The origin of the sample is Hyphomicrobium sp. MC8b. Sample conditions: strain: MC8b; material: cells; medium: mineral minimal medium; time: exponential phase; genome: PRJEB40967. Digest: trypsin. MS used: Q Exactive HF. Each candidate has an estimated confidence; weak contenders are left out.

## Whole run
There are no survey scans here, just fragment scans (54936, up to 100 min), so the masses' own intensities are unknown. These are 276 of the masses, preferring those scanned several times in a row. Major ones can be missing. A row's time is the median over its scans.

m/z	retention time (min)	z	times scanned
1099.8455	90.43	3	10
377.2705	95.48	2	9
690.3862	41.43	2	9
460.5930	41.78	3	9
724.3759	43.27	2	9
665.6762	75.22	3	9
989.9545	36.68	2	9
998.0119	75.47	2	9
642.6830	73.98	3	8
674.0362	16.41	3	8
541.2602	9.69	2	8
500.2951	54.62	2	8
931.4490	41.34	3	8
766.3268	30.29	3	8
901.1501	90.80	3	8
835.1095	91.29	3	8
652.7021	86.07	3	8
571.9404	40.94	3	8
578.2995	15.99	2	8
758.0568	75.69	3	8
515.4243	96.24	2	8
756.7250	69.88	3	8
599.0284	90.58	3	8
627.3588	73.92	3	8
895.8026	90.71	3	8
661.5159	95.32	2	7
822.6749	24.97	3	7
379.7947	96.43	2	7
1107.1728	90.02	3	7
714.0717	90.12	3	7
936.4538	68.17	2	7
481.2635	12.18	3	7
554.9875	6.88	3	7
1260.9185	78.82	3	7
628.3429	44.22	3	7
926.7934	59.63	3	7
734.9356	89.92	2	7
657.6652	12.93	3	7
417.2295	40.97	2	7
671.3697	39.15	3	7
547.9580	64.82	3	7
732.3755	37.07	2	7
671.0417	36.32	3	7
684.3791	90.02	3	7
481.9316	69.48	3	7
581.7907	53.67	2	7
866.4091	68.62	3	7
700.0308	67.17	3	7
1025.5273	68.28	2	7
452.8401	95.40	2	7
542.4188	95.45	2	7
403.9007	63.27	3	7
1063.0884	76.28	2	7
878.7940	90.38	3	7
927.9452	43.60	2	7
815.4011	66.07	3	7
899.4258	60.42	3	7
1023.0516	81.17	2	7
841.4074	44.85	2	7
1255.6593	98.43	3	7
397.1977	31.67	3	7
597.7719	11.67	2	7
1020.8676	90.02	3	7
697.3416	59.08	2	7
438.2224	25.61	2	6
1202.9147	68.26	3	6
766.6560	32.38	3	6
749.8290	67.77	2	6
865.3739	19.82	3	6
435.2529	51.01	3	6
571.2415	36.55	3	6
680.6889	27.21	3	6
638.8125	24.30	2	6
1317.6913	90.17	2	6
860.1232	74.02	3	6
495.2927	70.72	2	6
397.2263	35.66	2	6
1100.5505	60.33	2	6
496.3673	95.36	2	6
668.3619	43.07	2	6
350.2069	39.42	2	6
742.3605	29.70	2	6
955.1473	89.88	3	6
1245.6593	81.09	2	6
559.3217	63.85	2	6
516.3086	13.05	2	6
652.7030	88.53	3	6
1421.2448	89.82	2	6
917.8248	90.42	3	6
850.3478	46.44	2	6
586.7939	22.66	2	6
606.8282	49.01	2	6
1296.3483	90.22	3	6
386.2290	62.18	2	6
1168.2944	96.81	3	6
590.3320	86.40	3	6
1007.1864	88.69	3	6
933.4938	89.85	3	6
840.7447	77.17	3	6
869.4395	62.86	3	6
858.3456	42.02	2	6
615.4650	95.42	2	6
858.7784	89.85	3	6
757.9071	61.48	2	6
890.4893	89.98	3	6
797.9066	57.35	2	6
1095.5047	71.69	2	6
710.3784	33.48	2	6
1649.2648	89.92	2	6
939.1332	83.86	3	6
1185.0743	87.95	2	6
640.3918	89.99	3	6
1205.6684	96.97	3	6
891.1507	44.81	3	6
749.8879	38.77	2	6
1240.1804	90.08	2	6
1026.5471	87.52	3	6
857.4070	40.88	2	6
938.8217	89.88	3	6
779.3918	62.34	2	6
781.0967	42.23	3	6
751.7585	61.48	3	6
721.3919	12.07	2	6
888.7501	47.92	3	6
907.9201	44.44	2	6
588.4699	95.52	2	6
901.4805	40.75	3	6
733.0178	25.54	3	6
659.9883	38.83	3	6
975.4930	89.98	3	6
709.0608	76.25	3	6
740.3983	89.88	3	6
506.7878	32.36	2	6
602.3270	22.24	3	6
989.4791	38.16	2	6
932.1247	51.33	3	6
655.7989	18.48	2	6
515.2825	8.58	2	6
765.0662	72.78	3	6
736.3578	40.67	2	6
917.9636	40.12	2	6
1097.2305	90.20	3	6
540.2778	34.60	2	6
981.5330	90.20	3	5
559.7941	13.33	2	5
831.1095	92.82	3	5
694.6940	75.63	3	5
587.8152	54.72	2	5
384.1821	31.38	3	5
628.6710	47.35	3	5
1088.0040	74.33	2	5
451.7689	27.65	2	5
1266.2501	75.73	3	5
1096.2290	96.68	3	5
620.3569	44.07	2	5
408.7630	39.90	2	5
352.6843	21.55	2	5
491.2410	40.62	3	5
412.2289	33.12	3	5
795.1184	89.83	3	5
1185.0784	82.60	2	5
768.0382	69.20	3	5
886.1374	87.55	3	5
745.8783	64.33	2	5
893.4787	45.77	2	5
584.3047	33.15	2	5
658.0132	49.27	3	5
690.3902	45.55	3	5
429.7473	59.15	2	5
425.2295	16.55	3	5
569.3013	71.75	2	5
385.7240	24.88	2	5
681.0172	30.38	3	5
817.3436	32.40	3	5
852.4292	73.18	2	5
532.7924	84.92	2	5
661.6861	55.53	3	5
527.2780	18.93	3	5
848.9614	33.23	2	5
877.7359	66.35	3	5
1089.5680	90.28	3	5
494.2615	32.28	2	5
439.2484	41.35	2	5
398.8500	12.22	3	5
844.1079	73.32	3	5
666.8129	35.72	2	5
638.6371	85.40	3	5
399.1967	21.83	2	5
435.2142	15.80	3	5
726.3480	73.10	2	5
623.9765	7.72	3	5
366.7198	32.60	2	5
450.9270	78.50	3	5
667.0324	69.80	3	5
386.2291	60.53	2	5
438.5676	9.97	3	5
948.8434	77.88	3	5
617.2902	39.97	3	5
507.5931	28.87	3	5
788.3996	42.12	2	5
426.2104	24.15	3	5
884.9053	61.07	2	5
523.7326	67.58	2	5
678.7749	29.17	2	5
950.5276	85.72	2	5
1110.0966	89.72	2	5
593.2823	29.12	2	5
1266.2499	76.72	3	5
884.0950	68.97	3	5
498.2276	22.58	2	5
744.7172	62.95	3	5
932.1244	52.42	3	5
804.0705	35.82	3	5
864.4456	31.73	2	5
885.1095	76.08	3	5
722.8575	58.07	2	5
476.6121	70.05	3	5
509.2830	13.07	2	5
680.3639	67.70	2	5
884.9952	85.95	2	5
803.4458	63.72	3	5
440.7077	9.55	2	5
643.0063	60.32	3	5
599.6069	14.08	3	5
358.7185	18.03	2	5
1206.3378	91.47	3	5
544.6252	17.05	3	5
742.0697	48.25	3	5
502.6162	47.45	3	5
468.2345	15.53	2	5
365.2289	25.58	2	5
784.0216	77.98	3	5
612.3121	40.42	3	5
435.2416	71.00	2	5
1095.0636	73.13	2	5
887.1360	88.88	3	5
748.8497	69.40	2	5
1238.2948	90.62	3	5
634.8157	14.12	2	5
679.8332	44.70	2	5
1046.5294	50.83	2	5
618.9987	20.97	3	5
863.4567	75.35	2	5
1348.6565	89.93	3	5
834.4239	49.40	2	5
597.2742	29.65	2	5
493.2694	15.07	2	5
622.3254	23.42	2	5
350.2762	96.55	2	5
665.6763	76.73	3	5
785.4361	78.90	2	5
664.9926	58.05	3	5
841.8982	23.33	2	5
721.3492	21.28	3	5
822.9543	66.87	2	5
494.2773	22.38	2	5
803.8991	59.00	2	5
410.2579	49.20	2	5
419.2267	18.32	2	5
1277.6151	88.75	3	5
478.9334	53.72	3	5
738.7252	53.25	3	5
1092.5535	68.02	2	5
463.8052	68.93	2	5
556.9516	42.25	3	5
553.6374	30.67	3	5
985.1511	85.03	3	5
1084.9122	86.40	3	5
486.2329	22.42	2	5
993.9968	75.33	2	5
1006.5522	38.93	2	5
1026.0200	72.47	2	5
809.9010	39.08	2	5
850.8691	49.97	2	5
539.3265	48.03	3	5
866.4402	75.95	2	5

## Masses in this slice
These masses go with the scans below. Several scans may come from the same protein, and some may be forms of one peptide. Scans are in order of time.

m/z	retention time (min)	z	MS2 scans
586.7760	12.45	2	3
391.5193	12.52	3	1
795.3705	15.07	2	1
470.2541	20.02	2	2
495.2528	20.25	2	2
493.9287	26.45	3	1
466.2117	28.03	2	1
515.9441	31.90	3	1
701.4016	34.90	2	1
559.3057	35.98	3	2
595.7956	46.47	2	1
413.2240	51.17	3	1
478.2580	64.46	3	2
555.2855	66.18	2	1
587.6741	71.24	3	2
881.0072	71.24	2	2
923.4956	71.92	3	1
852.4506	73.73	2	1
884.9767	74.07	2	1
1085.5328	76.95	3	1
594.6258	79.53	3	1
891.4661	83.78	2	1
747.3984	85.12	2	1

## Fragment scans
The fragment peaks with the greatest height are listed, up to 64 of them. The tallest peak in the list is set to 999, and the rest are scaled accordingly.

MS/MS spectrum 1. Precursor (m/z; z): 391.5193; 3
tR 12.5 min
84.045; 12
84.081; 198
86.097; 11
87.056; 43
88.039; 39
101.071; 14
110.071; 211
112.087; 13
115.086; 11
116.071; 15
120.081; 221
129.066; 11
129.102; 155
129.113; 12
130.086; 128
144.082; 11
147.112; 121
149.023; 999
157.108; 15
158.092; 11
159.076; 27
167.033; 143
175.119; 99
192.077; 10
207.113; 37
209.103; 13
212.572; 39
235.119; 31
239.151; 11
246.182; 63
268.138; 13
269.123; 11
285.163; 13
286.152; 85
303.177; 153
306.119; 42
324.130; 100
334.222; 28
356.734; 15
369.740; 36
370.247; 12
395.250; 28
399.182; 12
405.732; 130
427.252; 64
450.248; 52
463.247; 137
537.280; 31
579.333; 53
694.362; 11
Possible identities:
* DAHPTNSFQR 99%
From: ATP-dependent Clp protease ATP-binding subunit ClpA (SAMN04488557_0959, A0A1I7N0T6, Hyphomicrobium facile)
Peak labels: {"immonium F": 120.081, "immonium H": 110.071, "y2": 303.177, "b3": 324.130, "y1": 175.119, "y2-NH3": 286.152, "y3": 450.248, "immonium N": 87.056, "b3-H2O": 306.119, "a1": 88.039, "y4": 537.280, "a2": 159.076, "y1-H2O": 157.108, "immonium Q": 101.071, "immonium R-NH3": 112.087, "immonium R": 129.113, "immonium Q-NH3": 84.045, "y1-NH3": 158.092}

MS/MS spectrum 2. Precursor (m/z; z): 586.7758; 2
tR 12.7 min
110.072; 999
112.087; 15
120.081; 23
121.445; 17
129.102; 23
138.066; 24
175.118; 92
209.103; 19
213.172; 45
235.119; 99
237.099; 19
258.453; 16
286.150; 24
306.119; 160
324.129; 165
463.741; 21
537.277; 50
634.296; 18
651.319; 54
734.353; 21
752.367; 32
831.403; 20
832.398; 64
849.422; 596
The same neutral mass as scan 1, in a different charge state and at about the same time. The peaks in common include scan 1's b3, y1 and y4.
Possible identities:
* DAHPTNSFQR 99%
From: ATP-dependent Clp protease ATP-binding subunit ClpA (SAMN04488557_0959, A0A1I7N0T6, Hyphomicrobium facile)
Peak labels: {"immonium H": 110.072, "y7": 849.422, "b3": 324.129, "b3-H2O": 306.119, "internal HP": 235.119, "y1": 175.118, "y7-NH3": 832.398, "y5": 651.319, "y4": 537.277, "y6": 752.367, "y2-NH3": 286.150, "immonium F": 120.081, "y6-H2O": 734.353, "y7-H2O": 831.403, "internal AH": 209.103, "y5-NH3": 634.296, "immonium R-NH3": 112.087}

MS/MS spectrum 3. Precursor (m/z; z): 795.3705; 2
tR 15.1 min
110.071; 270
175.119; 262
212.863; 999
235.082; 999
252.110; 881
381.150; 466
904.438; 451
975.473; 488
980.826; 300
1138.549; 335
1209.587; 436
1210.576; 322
Possible identities:
* NHEAYAQDGTVAASR 90%
From: Malonyl-CoA decarboxylase (HYPDE_30108, N0BAZ1, Hyphomicrobium denitrificans)
Peak labels: {"b2-NH3": 235.082, "b2": 252.110, "y10": 975.473, "b3": 381.150, "y9": 904.438, "y12": 1209.587, "y11": 1138.549, "immonium H": 110.071, "y1": 175.119}

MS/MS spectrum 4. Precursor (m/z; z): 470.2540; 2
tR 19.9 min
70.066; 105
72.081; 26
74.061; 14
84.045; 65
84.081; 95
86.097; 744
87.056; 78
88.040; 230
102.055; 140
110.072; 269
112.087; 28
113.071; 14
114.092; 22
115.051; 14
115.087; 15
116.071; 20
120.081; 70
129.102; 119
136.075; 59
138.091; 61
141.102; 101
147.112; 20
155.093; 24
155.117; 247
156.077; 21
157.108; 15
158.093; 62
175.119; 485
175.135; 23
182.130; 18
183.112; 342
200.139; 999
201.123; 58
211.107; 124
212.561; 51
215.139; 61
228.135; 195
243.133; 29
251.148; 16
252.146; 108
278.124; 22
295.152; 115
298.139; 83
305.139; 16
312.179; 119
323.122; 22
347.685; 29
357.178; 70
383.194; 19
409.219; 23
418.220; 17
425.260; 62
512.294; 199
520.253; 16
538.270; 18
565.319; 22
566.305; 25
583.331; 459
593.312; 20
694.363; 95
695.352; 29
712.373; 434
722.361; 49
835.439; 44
Possible identities:
* NLEASLHR 99%
From: ATP-dependent Clp protease ATP-binding subunit ClpA (SAMN04488557_0959, A0A1I7N0T6, Hyphomicrobium facile)
Peak labels: {"a2": 200.139, "immonium L/I": 86.097, "y1": 175.119, "y5": 583.331, "y6": 712.373, "internal SL-H2O": 183.112, "immonium H": 110.072, "y4": 512.294, "b2": 228.135, "immonium E": 102.055, "b2-NH3": 211.107, "y2": 312.179, "y2-NH3": 295.152, "y6-H2O": 694.363, "a1": 87.056, "b3": 357.178, "immonium E-H2O": 84.045, "y1-NH3": 158.093, "y3": 425.260, "internal LE-CO": 215.139, "internal SL": 201.123, "y6-H2O^2": 347.685, "internal LE": 243.133, "y6-NH3": 695.352, "immonium R-NH3": 112.087, "y5-NH3": 566.305, "internal ASLH": 409.219, "y5-H2O": 565.319, "b7^2": 383.194, "internal LH": 251.148, "y1-H2O": 157.108}

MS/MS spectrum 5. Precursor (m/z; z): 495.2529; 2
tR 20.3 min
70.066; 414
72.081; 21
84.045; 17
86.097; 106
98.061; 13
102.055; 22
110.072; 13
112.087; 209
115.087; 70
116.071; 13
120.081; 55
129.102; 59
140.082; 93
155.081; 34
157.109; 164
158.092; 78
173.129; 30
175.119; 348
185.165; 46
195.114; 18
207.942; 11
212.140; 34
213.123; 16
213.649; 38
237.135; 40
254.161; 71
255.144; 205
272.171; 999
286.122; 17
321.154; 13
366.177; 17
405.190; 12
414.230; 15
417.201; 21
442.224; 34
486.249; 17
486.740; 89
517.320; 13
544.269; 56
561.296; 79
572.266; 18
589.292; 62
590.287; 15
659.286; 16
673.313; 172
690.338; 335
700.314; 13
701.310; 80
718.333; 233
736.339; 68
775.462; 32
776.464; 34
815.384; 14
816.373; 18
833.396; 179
Possible identities:
* RPGMFEPR 99%
From: ATP-dependent Clp protease ATP-binding subunit ClpA (SAMN04488557_0959, A0A1I7N0T6, Hyphomicrobium facile)
Peak labels: {"y2": 272.171, "immonium P": 70.066, "y1": 175.119, "a6": 690.338, "b6": 718.333, "immonium R-NH3": 112.087, "y2-NH3": 255.144, "y7": 833.396, "y1-H2O": 157.109, "parent-NH3^2": 486.740, "b6-NH3": 701.310, "a5": 561.296, "y1-NH3": 158.092, "b2": 254.161, "y6": 736.339, "b5": 589.292, "immonium F": 120.081, "b2-NH3": 237.135, "internal PG": 155.081, "b4": 442.224, "immonium E": 102.055, "y7^2": 417.201, "y7-NH3": 816.373, "b5-NH3": 572.266, "internal PGM": 286.122, "immonium E-H2O": 84.045, "parent-H2O^2": 486.249, "internal PGMFEP": 659.286, "a4": 414.230, "b7": 815.384, "b6-H2O": 700.314}

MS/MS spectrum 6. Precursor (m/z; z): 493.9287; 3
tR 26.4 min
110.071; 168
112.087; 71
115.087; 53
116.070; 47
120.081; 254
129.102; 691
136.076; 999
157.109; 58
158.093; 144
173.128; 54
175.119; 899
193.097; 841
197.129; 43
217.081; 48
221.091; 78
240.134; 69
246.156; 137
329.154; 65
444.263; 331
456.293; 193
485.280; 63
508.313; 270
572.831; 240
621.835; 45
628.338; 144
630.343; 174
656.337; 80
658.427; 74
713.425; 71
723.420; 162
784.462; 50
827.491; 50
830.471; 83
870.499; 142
Possible identities:
* GYDEKFGARPLAR 98%
From: a variant or close relative of ATP-dependent Clp protease ATP-binding subunit ClpA (SAMN04488557_0959, A0A1I7N0T6, Hyphomicrobium facile)
Peak labels: {"immonium Y": 136.076, "y1": 175.119, "a2": 193.097, "y8^2": 444.263, "y9^2": 508.313, "immonium F": 120.081, "y10^2": 572.831, "y4": 456.293, "y11^2": 630.343, "y7-NH3": 723.420, "y1-NH3": 158.093, "y8-NH3": 870.499, "y2": 246.156, "b2": 221.091, "immonium R-NH3": 112.087, "y1-H2O": 157.109, "y11-NH3^2": 621.835}

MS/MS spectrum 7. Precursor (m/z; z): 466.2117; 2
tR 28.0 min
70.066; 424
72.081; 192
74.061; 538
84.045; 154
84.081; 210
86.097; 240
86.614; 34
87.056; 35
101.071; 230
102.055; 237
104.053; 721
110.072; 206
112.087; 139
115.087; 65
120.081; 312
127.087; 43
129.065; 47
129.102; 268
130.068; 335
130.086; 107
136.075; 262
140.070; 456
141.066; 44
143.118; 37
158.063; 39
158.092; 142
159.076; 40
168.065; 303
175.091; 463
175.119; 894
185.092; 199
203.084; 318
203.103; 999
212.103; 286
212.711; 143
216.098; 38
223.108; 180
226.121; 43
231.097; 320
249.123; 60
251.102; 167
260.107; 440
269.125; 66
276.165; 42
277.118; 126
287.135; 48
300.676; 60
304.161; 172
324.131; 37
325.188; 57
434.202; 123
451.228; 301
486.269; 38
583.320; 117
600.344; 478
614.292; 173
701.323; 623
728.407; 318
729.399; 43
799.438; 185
Possible identities:
* TESYFER 99%
From: Peptide/nickel transport system substrate-binding protein (SAMN04488557_3708, A0A1I7NV15, Hyphomicrobium facile)
Peak labels: {"a2": 203.103, "y1": 175.119, "y5": 701.323, "a1": 74.061, "b2": 231.097, "immonium F": 120.081, "y3": 451.228, "immonium Y": 136.075, "immonium E": 102.055, "y4": 614.292, "y2": 304.161, "immonium E-H2O": 84.045, "y1-NH3": 158.092, "immonium R-NH3": 112.087, "y3-NH3": 434.202, "y2-NH3": 287.135}

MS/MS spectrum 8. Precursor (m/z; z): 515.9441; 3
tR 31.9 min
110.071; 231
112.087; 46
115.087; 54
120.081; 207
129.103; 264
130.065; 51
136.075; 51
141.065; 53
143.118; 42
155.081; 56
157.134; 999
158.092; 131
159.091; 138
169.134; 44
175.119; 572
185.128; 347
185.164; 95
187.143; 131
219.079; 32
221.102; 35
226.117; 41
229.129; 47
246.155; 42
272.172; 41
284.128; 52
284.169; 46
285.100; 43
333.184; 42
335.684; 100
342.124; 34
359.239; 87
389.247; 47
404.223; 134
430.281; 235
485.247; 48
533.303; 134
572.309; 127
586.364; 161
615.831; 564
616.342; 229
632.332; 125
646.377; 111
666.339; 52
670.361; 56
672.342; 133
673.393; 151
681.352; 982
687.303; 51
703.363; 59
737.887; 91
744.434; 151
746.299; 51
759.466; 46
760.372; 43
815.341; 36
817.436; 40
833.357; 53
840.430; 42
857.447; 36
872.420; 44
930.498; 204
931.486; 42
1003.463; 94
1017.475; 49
Possible identities:
* ALMSGRGEASGVAIAR 99%
From: Malonyl-CoA decarboxylase (HYPDE_30108, N0BAZ1, Hyphomicrobium denitrificans)
Peak labels: {"a2": 157.134, "y14^2": 681.352, "y1": 175.119, "y13^2": 615.831, "b2": 185.128, "y4": 430.281, "y10": 930.498, "y6": 586.364, "y7": 673.393, "y8": 744.434, "y14-H2O^2": 672.342, "y1-NH3": 158.092, "y12^2": 572.309, "y15^2": 737.887, "y3": 359.239, "b11": 1017.475, "y2-NH3": 229.129, "immonium R-NH3": 112.087, "y2": 246.155, "internal MS": 219.079}

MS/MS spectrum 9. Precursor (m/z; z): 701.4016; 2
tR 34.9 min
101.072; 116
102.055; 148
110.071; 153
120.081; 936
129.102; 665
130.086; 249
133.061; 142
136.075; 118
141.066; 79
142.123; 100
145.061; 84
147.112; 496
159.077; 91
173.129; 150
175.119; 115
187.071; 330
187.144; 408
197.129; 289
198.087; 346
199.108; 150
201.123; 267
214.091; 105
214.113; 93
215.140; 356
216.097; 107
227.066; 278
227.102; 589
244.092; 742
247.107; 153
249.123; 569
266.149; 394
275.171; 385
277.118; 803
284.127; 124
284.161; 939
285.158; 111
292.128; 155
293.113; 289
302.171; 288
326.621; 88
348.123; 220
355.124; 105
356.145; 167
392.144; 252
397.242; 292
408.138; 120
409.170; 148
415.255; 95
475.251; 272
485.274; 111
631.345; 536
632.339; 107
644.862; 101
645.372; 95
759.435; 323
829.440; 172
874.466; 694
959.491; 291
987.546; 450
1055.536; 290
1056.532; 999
Possible identities:
* ITSLIDKGVAEGAK 99%
From: methylmalonate-semialdehyde dehydrogenase (CoA acylating) (SAMN04488557_1916, A0A1I7NF76, Hyphomicrobium facile)
Peak labels: {"b3-H2O": 284.161, "y9": 874.466, "y1-H2O": 129.102, "y7": 631.345, "y1": 147.112, "y10": 987.546, "a2": 187.144, "y3": 275.171, "b2": 215.140, "y8": 759.435, "b4-H2O": 397.242, "b2-H2O": 197.129, "b3": 302.171, "y5": 475.251, "y2-NH3": 201.123, "y1-NH3": 130.086, "immonium E": 102.055, "y10-H2O^2": 485.274, "y13^2": 644.862, "b4": 415.255}

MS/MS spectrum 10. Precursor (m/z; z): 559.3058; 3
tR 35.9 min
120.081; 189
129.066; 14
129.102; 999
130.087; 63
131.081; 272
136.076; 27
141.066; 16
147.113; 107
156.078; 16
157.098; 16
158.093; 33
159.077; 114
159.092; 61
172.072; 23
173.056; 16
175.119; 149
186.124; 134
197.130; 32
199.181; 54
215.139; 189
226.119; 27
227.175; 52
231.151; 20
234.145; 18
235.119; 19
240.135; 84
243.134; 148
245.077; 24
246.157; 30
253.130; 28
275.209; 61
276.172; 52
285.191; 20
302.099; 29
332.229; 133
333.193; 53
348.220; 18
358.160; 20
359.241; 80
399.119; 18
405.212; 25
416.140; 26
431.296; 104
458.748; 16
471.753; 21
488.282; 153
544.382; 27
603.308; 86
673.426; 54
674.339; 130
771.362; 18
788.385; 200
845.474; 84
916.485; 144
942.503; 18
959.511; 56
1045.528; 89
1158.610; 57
Possible identities:
* FKELLEKNADEIAR 99%
From: methylmalonate-semialdehyde dehydrogenase (CoA acylating) (SAMN04488557_1916, A0A1I7NF76, Hyphomicrobium facile)
Peak labels: {"y7": 788.385, "immonium F": 120.081, "y4": 488.282, "y1": 175.119, "y8": 916.485, "y6": 674.339, "y9": 1045.528, "y5": 603.308, "y3": 359.241, "y10": 1158.610, "b2": 276.172, "y1-NH3": 158.093, "y2": 246.157, "b3": 405.212, "internal DEI": 358.160, "y7-NH3": 771.362, "y8^2": 458.748}

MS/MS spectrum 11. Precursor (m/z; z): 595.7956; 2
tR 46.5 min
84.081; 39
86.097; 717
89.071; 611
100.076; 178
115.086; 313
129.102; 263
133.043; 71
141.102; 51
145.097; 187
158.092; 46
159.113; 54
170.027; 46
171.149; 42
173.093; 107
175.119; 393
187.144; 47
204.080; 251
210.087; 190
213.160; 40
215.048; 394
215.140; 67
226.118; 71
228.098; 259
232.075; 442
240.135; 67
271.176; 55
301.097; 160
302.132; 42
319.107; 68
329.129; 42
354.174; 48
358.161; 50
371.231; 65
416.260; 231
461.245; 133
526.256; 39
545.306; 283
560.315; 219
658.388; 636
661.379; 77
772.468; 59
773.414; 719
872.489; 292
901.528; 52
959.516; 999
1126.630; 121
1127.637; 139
Possible identities:
* AC(+57.02)SVDIEQLR 50%
* AC(+57.02)SVDLEQLR 50%
The sequence fits with Ile and with Leu.
From: ATP-dependent Clp protease ATP-binding subunit ClpA (SAMN04488557_0959, A0A1I7N0T6, Hyphomicrobium facile)
Peak labels, taking the likeliest candidate: {"y8": 959.516, "y6": 773.414, "immonium L/I": 86.097, "y5": 658.388, "b2": 232.075, "y1": 175.119, "y7": 872.489, "y4": 545.306, "a2": 204.080, "y3": 416.260, "b3-H2O": 301.097, "immonium C(cam)": 133.043, "b3": 319.107, "y2-NH3": 271.176, "internal DIE": 358.161, "y1-NH3": 158.092, "internal SVD": 302.132}

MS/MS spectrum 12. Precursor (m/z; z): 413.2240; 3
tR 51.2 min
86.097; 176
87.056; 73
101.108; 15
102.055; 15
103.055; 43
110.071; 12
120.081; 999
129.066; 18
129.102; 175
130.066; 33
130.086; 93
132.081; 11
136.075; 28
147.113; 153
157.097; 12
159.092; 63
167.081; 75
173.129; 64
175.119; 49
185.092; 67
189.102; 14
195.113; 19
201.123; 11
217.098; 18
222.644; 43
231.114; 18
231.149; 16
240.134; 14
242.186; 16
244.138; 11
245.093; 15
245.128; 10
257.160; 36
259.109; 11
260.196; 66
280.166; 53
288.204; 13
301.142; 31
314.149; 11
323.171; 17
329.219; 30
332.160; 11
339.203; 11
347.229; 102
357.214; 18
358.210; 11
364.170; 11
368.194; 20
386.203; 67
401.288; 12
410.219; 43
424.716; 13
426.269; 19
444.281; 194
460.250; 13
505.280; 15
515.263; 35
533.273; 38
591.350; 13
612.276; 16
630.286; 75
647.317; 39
Possible identities:
* KGAEFNFPSLK 99%
From: methylmalonate-semialdehyde dehydrogenase (CoA acylating) (SAMN04488557_1916, A0A1I7NF76, Hyphomicrobium facile)
Peak labels: {"b3-H2O^2": 120.081, "y4": 444.281, "immonium L/I": 86.097, "y1-H2O": 129.102, "y1": 147.113, "y3": 347.229, "y1-NH3": 130.086, "b6-NH3": 630.286, "immonium N": 87.056, "b4-NH3^2": 185.092, "b4": 386.203, "y2": 260.196, "internal SL-CO": 173.129, "y4^2": 222.644, "b6": 647.317, "b5": 533.273, "b3": 257.160, "b5-H2O": 515.263, "y3-H2O": 329.219, "b4-H2O": 368.194, "y4-H2O": 426.269, "internal GA": 129.066, "y2-H2O": 242.186, "a1": 101.108, "immonium E": 102.055, "a5": 505.280, "b3-NH3": 240.134, "y5": 591.350, "a4": 358.210, "internal SL": 201.123, "internal FPS": 332.160, "internal FPS-H2O": 314.149, "internal FP": 245.128}

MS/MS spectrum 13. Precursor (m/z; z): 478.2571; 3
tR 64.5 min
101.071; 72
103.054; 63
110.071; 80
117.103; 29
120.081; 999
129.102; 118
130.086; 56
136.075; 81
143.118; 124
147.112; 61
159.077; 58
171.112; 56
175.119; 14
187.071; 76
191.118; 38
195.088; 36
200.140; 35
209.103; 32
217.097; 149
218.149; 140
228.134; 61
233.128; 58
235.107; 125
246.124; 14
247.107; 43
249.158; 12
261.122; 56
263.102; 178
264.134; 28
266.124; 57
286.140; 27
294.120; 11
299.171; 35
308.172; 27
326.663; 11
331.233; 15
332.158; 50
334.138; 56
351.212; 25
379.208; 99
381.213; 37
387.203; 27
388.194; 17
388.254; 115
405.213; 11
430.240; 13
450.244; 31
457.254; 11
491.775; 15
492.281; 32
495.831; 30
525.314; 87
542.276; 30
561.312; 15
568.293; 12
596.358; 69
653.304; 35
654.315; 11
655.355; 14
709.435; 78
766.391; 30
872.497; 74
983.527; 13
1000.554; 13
Possible identities:
* FDAVQYIAHGIAK 99%
From: ATP-dependent Clp protease ATP-binding subunit ClpA (SAMN04488557_0959, A0A1I7N0T6, Hyphomicrobium facile)
Peak labels: {"immonium F": 120.081, "b2": 263.102, "y2": 218.149, "a2": 235.107, "internal AV-CO": 143.118, "y1-H2O": 129.102, "y4": 388.254, "internal IAHG": 379.208, "y5": 525.314, "immonium Y": 136.075, "immonium H": 110.071, "y7": 709.435, "internal DA": 187.071, "y8": 872.497, "immonium Q": 101.071, "y1": 147.112, "internal VQ": 228.134, "internal DA-CO": 159.077, "internal AHG": 266.124, "b3": 334.138, "y1-NH3": 130.086, "internal AV": 171.112, "internal HG": 195.088, "internal AVQ": 299.171, "y2-H2O": 200.140, "internal AH": 209.103, "internal DAV": 286.140, "internal HGI": 308.172, "y3": 331.233, "y9": 1000.554, "y9-NH3": 983.527, "internal QYI": 405.213}

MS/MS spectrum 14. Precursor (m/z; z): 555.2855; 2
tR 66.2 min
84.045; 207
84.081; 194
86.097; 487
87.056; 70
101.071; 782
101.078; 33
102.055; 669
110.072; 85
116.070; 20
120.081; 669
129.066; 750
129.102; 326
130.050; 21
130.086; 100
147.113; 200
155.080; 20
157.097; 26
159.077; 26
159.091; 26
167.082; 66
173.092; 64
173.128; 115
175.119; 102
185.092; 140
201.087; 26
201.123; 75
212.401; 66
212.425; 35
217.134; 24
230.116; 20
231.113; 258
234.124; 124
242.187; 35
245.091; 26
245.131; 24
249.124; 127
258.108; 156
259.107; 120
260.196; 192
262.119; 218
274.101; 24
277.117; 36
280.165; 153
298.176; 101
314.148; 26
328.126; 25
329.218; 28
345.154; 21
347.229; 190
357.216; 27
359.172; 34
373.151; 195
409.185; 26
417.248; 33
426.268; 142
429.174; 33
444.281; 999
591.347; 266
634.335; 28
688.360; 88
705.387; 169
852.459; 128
Relative to scan 12, this peptide measures about 128.09 Da lighter. Shared peaks include scan 12's y1, y2, y3, y4 and y5. Shifted by that mass: scan 12's b3 to 129.066 (b2 here), b4 to 258.108 (b3 here).
Possible identities:
* GAEFNFPSLK 99%
From: methylmalonate-semialdehyde dehydrogenase (CoA acylating) (SAMN04488557_1916, A0A1I7NF76, Hyphomicrobium facile)
Peak labels: {"y4": 444.281, "a2": 101.071, "b2": 129.066, "immonium E": 102.055, "immonium F": 120.081, "immonium L/I": 86.097, "y1-H2O": 129.102, "y5": 591.347, "internal FN": 262.119, "immonium E-H2O": 84.045, "y1": 147.113, "immonium K-NH3": 84.081, "y2": 260.196, "y3": 347.229, "y6": 705.387, "b3": 258.108, "internal PSL-H2O": 280.165, "y4-H2O": 426.268, "internal PS": 185.092, "y7": 852.459, "internal EF-CO": 249.124, "internal FN-CO": 234.124, "internal EF-H2O": 259.107, "internal SL-CO": 173.128, "internal PSL": 298.176, "y1-NH3": 130.086, "y6-NH3": 688.360, "internal SL": 201.123, "immonium N": 87.056, "internal PS-H2O": 167.082, "internal AE-CO": 173.092, "internal EF": 277.117, "y2-H2O": 242.187, "internal NFP": 359.172, "y3-H2O": 329.218, "internal PS-CO": 157.097, "internal FNF": 409.185, "internal AE": 201.087, "a3": 230.116}

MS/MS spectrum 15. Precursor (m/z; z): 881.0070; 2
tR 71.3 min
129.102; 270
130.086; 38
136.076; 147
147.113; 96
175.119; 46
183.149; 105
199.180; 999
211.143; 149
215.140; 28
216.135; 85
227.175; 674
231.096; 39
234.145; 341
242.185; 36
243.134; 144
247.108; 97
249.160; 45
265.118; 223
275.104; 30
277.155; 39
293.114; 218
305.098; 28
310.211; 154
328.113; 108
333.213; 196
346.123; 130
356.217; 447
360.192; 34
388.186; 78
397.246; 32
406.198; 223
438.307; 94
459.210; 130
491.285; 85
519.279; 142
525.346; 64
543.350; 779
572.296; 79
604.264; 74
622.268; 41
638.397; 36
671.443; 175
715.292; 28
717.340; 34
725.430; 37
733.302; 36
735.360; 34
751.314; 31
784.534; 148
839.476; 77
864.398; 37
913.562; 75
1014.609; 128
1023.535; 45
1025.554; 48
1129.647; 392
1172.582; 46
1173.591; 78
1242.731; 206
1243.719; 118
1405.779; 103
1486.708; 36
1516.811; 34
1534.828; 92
Possible identities:
* LIEYLDTELKPIVSK 99%
From: ATP-dependent Clp protease ATP-binding subunit ClpA (SAMN04488557_0959, A0A1I7N0T6, Hyphomicrobium facile)
Peak labels: {"a2": 199.180, "y5": 543.350, "b2": 227.175, "b3": 356.217, "y10": 1129.647, "y2": 234.145, "y1-H2O": 129.102, "internal IEY": 406.198, "internal EY-CO": 265.118, "internal EY": 293.114, "y11": 1242.731, "y3": 333.213, "y6": 671.443, "internal PIV": 310.211, "internal PI": 211.143, "y7": 784.534, "immonium Y": 136.076, "internal IE": 243.134, "b4": 519.279, "internal DTE": 346.123, "internal LDTE": 459.210, "y9": 1014.609, "internal DTE-H2O": 328.113, "internal PI-CO": 183.149, "y12": 1405.779, "y1": 147.113, "internal KPIV": 438.307, "y13": 1534.828, "y2-H2O": 216.135, "a4": 491.285, "internal IEY-H2O": 388.186, "y8": 913.562, "y5-H2O": 525.346, "internal YL-CO": 249.160, "internal YL": 277.155, "internal TE": 231.096, "y1-NH3": 130.086, "internal LK": 242.185, "y13-H2O": 1516.811, "internal PIVS": 397.246, "internal EY-H2O": 275.104, "internal IE-CO": 215.140}

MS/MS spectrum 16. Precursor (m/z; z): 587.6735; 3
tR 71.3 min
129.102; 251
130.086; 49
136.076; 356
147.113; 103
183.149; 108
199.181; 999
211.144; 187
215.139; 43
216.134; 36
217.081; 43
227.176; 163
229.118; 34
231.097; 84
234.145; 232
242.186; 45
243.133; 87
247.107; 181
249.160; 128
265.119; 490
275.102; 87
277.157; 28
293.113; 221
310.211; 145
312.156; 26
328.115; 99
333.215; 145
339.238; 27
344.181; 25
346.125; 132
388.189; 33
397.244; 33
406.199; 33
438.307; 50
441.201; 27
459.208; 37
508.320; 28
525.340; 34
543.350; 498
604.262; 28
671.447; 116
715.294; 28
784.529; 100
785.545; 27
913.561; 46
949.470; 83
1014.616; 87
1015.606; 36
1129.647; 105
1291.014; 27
The same neutral mass as scan 15, at another charge and at about the same time. Shared peaks include that scan's y2, y3, y5, y6, y7, y8, y9 and y10.
Possible identities:
* LIEYLDTELKPIVSK 99%
From: ATP-dependent Clp protease ATP-binding subunit ClpA (SAMN04488557_0959, A0A1I7N0T6, Hyphomicrobium facile)
Peak labels: {"a2": 199.181, "y5": 543.350, "internal EY-CO": 265.119, "immonium Y": 136.076, "y1-H2O": 129.102, "y2": 234.145, "internal EY": 293.113, "internal PI": 211.144, "b2": 227.176, "internal PIV": 310.211, "y3": 333.215, "internal DTE": 346.125, "internal YL-CO": 249.160, "y6": 671.447, "internal PI-CO": 183.149, "y10": 1129.647, "y1": 147.113, "y7": 784.529, "internal DTE-H2O": 328.115, "internal IE": 243.133, "internal EY-H2O": 275.102, "y9": 1014.616, "internal TE": 231.097, "internal KPIV": 438.307, "y1-NH3": 130.086, "y8": 913.561, "internal LK": 242.186, "y4-NH3^2": 215.139, "internal DT": 217.081, "internal LDTE": 459.208, "y2-H2O": 216.134, "internal LD": 229.118, "y5-H2O": 525.340, "internal IEY": 406.199, "internal PIVS": 397.244, "internal IEY-H2O": 388.189, "internal YL": 277.157, "internal LKP": 339.238, "internal TEL": 344.181}

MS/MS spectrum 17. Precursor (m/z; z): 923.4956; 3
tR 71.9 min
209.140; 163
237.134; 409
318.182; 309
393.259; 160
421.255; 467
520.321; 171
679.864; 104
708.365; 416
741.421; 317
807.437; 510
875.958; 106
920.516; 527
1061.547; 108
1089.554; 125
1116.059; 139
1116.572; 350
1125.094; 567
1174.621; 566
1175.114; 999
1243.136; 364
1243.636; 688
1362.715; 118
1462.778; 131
Possible identities:
* AIVHVQTSGREEVTGANVLVGIFSER 90%
From: ATP-dependent Clp protease ATP-binding subunit ClpA (SAMN04488557_0959, A0A1I7N0T6, Hyphomicrobium facile)
Peak labels: {"y22^2 iso1": 1175.114, "y23^2 iso1": 1243.636, "y22^2": 1174.621, "y8": 920.516, "y7": 807.437, "b4": 421.255, "y6": 708.365, "internal VH": 237.134, "y23^2": 1243.136, "y21-NH3^2": 1116.572, "internal GIF": 318.182, "b5": 520.321, "internal VH-CO": 209.140, "a4": 393.259, "y21-H2O^2": 1116.059, "y13": 1362.715}

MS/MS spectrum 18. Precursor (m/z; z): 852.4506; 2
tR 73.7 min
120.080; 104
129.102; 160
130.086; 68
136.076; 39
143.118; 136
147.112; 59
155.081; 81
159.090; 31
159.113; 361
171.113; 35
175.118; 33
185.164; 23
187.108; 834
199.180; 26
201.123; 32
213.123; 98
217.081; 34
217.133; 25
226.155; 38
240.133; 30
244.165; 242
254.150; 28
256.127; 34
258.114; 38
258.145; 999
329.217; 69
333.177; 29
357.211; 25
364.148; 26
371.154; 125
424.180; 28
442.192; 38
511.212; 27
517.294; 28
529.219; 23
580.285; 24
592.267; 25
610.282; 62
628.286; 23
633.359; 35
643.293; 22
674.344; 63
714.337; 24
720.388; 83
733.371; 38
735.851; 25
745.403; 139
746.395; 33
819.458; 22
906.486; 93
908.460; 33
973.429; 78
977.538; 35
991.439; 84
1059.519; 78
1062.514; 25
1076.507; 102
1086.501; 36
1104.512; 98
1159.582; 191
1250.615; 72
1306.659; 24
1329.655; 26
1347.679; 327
Possible identities: no reliable match

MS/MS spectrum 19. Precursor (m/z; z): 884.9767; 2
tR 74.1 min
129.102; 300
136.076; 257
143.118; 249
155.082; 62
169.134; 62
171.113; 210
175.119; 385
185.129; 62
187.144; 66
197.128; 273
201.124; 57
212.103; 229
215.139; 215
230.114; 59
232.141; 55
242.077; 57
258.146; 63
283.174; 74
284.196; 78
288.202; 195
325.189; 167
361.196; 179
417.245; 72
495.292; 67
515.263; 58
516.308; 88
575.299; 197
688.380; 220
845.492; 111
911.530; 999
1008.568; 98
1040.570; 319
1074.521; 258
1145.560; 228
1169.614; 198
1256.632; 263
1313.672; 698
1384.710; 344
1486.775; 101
Possible identities:
* GILTAGSEEPNALVELR 99%
From: N-methylglutamate dehydrogenase subunit C (SAMN04488557_3084, A0A1I7NRP4, Hyphomicrobium facile)
Peak labels: {"y8": 911.530, "y12": 1313.672, "y1": 175.119, "y13": 1384.710, "y9": 1040.570, "internal LT-H2O": 197.128, "a2": 143.118, "internal PN": 212.103, "internal LT": 215.139, "b2": 171.113, "y10": 1169.614, "y2": 288.202, "y4": 516.308, "b3": 284.196, "y3": 417.245, "b6-H2O": 495.292, "internal LT-CO": 187.144, "internal AL": 185.129, "internal TAG": 230.114}

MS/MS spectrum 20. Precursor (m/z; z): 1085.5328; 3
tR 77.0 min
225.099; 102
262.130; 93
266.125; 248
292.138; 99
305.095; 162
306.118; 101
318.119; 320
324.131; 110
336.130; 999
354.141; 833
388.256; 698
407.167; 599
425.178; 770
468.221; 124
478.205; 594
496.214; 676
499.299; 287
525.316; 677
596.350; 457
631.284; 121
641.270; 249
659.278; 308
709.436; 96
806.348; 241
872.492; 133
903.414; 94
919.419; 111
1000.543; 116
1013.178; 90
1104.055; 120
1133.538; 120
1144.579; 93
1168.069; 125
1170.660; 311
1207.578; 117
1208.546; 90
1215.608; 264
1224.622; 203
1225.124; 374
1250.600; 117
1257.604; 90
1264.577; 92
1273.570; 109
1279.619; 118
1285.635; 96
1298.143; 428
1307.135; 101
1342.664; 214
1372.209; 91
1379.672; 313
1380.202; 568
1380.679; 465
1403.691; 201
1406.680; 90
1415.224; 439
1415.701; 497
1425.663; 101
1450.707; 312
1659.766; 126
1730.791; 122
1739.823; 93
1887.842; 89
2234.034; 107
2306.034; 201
Possible identities:
* ESHAAYFLQEQEMTRFDAVQYIAHGIAK with an M+1 precursor 99%
From: ATP-dependent Clp protease ATP-binding subunit ClpA (SAMN04488557_0959, A0A1I7N0T6, Hyphomicrobium facile)
Peak labels: {"b3-H2O": 336.130, "b3": 354.141, "b4": 425.178, "y4": 388.256, "y5": 525.316, "b5": 496.214, "b4-H2O": 407.167, "b5-H2O": 478.205, "y6": 596.350, "y24^2": 1415.224, "y22^2": 1298.143, "y21^2 iso1": 1225.124, "y23^2": 1379.672, "y25^2": 1450.707, "y11": 1170.660, "b6": 659.278, "y21-H2O^2": 1215.608, "b6-H2O": 641.270, "internal AHG": 266.125, "b7": 806.348, "y21^2": 1224.622, "y8": 872.492, "y20^2": 1168.069, "a5": 468.221, "a6": 631.284, "y19^2": 1104.055, "y9": 1000.543, "b8": 919.419, "internal SH": 225.099, "y7": 709.436, "b21-NH3^2": 1264.577, "y24-NH3^2": 1406.680}

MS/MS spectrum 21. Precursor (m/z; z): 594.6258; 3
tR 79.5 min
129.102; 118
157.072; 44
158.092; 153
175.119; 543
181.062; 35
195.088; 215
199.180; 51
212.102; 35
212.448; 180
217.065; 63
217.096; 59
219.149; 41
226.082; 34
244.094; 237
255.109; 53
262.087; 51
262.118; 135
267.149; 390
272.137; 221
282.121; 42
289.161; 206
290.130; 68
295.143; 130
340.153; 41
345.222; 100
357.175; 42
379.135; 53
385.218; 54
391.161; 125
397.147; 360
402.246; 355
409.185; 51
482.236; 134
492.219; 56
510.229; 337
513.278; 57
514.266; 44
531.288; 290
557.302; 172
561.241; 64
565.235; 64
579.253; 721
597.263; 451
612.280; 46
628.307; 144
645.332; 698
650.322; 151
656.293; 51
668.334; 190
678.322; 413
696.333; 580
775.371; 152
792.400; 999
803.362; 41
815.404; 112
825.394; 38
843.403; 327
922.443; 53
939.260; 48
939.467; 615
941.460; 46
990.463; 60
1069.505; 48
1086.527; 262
Possible identities:
* HGSDLSVFFFNEINR 99%
Peak labels: {"y6": 792.400, "b6-H2O": 579.253, "y5": 645.332, "y7": 939.467, "b7": 696.333, "y1": 175.119, "b6": 597.263, "b7-H2O": 678.322, "internal FF-CO": 267.149, "b4": 397.147, "y3": 402.246, "b5": 510.229, "b8": 843.403, "y4": 531.288, "y8": 1086.527, "internal NE": 244.094, "y2-NH3": 272.137, "b2": 195.088, "y2": 289.161, "a7": 668.334, "y1-NH3": 158.092, "y6-NH3": 775.371, "y5-NH3": 628.307, "internal FN": 262.118, "a5": 482.236, "internal FF": 295.143, "internal FNE": 391.161, "a8": 815.404, "b6-H2O^2": 290.130, "b9": 990.463, "y4-H2O": 513.278, "b5-H2O": 492.219, "y3-NH3": 385.218, "y7-NH3": 922.443, "b4-H2O": 379.135, "internal FFN": 409.185, "y8-NH3": 1069.505, "y4-NH3": 514.266, "b3": 282.121, "internal NEI": 357.175, "b8-H2O": 825.394, "internal NE-H2O": 226.082}

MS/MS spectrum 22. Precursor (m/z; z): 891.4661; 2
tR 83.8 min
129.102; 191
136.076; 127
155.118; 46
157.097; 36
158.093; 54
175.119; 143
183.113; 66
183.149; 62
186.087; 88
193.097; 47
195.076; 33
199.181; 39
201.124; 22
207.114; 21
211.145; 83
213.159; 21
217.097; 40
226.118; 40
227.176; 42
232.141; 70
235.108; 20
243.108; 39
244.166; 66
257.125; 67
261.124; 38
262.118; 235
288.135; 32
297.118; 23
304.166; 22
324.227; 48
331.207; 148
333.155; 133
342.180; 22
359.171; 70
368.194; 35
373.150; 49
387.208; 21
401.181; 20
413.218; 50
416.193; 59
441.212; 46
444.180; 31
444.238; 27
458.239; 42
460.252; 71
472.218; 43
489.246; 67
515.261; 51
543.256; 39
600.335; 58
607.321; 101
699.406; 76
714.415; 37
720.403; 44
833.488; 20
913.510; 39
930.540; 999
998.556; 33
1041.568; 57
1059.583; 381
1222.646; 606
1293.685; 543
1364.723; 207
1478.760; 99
Possible identities:
* GVFNAAYEPLLFEVGR 99%
From: Adenosylmethionine-8-amino-7-oxononanoate aminotransferase (bioA, A0A1I7NS86, Hyphomicrobium facile)
Peak labels: {"y8": 930.540, "y10": 1222.646, "y11": 1293.685, "y9": 1059.583, "internal FN": 262.118, "y12": 1364.723, "a2": 129.102, "y3": 331.207, "y1": 175.119, "internal FNA": 333.155, "immonium Y": 136.076, "y5": 607.321, "y13": 1478.760, "internal NA": 186.087, "internal PL": 211.145, "internal PLLFEV": 699.406, "y4": 460.252, "y2": 232.141, "internal NAA": 257.125, "b5": 489.246, "internal PL-CO": 183.149, "y9-H2O": 1041.568, "y1-NH3": 158.093, "internal PLL": 324.227, "y6": 720.403, "b5-NH3": 472.218, "internal LL": 227.176, "b6-NH3": 543.256, "internal LL-CO": 199.181, "y8-NH3": 913.510, "b2": 157.097, "b3": 304.166, "internal AY-CO": 207.114, "y7": 833.488, "internal AY": 235.108, "b4-NH3": 401.181}

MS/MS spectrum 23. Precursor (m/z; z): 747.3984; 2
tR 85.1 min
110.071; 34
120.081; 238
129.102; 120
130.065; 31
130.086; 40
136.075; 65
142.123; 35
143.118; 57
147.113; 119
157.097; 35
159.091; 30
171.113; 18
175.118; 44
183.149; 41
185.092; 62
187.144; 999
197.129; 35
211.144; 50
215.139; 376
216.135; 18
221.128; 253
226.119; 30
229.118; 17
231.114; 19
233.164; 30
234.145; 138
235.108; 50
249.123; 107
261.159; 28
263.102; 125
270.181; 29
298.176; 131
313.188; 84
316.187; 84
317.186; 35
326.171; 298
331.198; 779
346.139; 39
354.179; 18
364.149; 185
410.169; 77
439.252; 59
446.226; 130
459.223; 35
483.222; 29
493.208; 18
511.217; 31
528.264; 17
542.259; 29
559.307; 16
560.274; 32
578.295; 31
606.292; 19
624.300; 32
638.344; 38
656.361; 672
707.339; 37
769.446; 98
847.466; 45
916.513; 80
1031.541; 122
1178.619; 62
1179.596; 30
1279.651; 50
Possible identities:
* ELAFDFLPLDPSK with an M+2 precursor 98%
From: a variant or close relative of ATP-dependent Clp protease ATP-binding subunit ClpA (SAMN04488557_0959, A0A1I7N0T6, Hyphomicrobium facile)
Peak labels: {"y3": 331.198, "y6": 656.361, "a2": 215.139, "internal PLD": 326.171, "immonium F": 120.081, "y2": 234.145, "y4": 446.226, "internal FD": 263.102, "y9": 1031.541, "y1-H2O": 129.102, "y1": 147.113, "y7": 769.446, "y3-H2O": 313.188, "y8": 916.513, "internal FDF": 410.169, "y10": 1178.619, "internal PS": 185.092, "internal LPLD": 439.252, "internal FD-CO": 235.108, "internal LP": 211.144, "internal LP-CO": 183.149, "y1-NH3": 130.086, "internal PS-CO": 157.097, "internal FL-CO": 233.164, "internal FL": 261.159, "y2-H2O": 216.135, "internal LD": 229.118, "y5": 559.307}

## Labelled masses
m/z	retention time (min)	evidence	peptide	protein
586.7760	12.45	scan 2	DAHPTNSFQR	ATP-dependent Clp protease ATP-binding subunit ClpA (A0A1I7N0T6)
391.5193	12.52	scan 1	DAHPTNSFQR	ATP-dependent Clp protease ATP-binding subunit ClpA (A0A1I7N0T6)
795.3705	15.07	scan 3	NHEAYAQDGTVAASR	Malonyl-CoA decarboxylase (N0BAZ1)
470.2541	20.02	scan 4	NLEASLHR	ATP-dependent Clp protease ATP-binding subunit ClpA (A0A1I7N0T6)
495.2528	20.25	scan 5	RPGMFEPR	ATP-dependent Clp protease ATP-binding subunit ClpA (A0A1I7N0T6)
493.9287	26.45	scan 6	GYDEKFGARPLAR	a variant or close relative of ATP-dependent Clp protease ATP-binding subunit ClpA (A0A1I7N0T6)
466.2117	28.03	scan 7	TESYFER	Peptide/nickel transport system substrate-binding protein (A0A1I7NV15)
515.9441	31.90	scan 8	ALMSGRGEASGVAIAR	Malonyl-CoA decarboxylase (N0BAZ1)
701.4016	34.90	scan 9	ITSLIDKGVAEGAK	methylmalonate-semialdehyde dehydrogenase (CoA acylating) (A0A1I7NF76)
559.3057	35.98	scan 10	FKELLEKNADEIAR	methylmalonate-semialdehyde dehydrogenase (CoA acylating) (A0A1I7NF76)
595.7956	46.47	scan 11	AC(+57.02)SVDIEQLR (I or L uncertain)	ATP-dependent Clp protease ATP-binding subunit ClpA (A0A1I7N0T6)
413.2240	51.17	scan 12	KGAEFNFPSLK	methylmalonate-semialdehyde dehydrogenase (CoA acylating) (A0A1I7NF76)
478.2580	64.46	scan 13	FDAVQYIAHGIAK	ATP-dependent Clp protease ATP-binding subunit ClpA (A0A1I7N0T6)
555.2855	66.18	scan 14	GAEFNFPSLK	methylmalonate-semialdehyde dehydrogenase (CoA acylating) (A0A1I7NF76)
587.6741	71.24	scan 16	LIEYLDTELKPIVSK	ATP-dependent Clp protease ATP-binding subunit ClpA (A0A1I7N0T6)
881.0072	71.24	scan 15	LIEYLDTELKPIVSK	ATP-dependent Clp protease ATP-binding subunit ClpA (A0A1I7N0T6)
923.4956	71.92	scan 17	AIVHVQTSGREEVTGANVLVGIFSER	ATP-dependent Clp protease ATP-binding subunit ClpA (A0A1I7N0T6)
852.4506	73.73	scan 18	unassigned	-
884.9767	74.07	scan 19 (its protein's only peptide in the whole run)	GILTAGSEEPNALVELR	N-methylglutamate dehydrogenase subunit C (A0A1I7NRP4) (rests on one peptide)
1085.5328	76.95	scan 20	ESHAAYFLQEQEMTRFDAVQYIAHGIAK with an M+1 precursor	ATP-dependent Clp protease ATP-binding subunit ClpA (A0A1I7N0T6)
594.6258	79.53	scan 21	HGSDLSVFFFNEINR	-
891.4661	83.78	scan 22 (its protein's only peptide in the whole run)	GVFNAAYEPLLFEVGR	bioA (rests on one peptide)
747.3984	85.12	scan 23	ELAFDFLPLDPSK with an M+2 precursor	a variant or close relative of ATP-dependent Clp protease ATP-binding subunit ClpA (A0A1I7N0T6)

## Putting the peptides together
- Scans 1, 2, 4, 5, 6, 11, 13, 15, 16, 17, 20 and 23: 10 peptides of ATP-dependent Clp protease ATP-binding subunit ClpA (SAMN04488557_0959, A0A1I7N0T6, Hyphomicrobium facile) or of its close relatives.
- Scans 3 and 8: 2 peptides of Malonyl-CoA decarboxylase (HYPDE_30108, N0BAZ1, Hyphomicrobium denitrificans). These scans cover residues 44-59 and 426-440 of its 479 residues.
- Scans 9, 10, 12 and 14: 4 peptides of methylmalonate-semialdehyde dehydrogenase (CoA acylating) (SAMN04488557_1916, A0A1I7NF76, Hyphomicrobium facile). These scans cover residues 72-85, 333-346 and 488-498 of its 498 residues.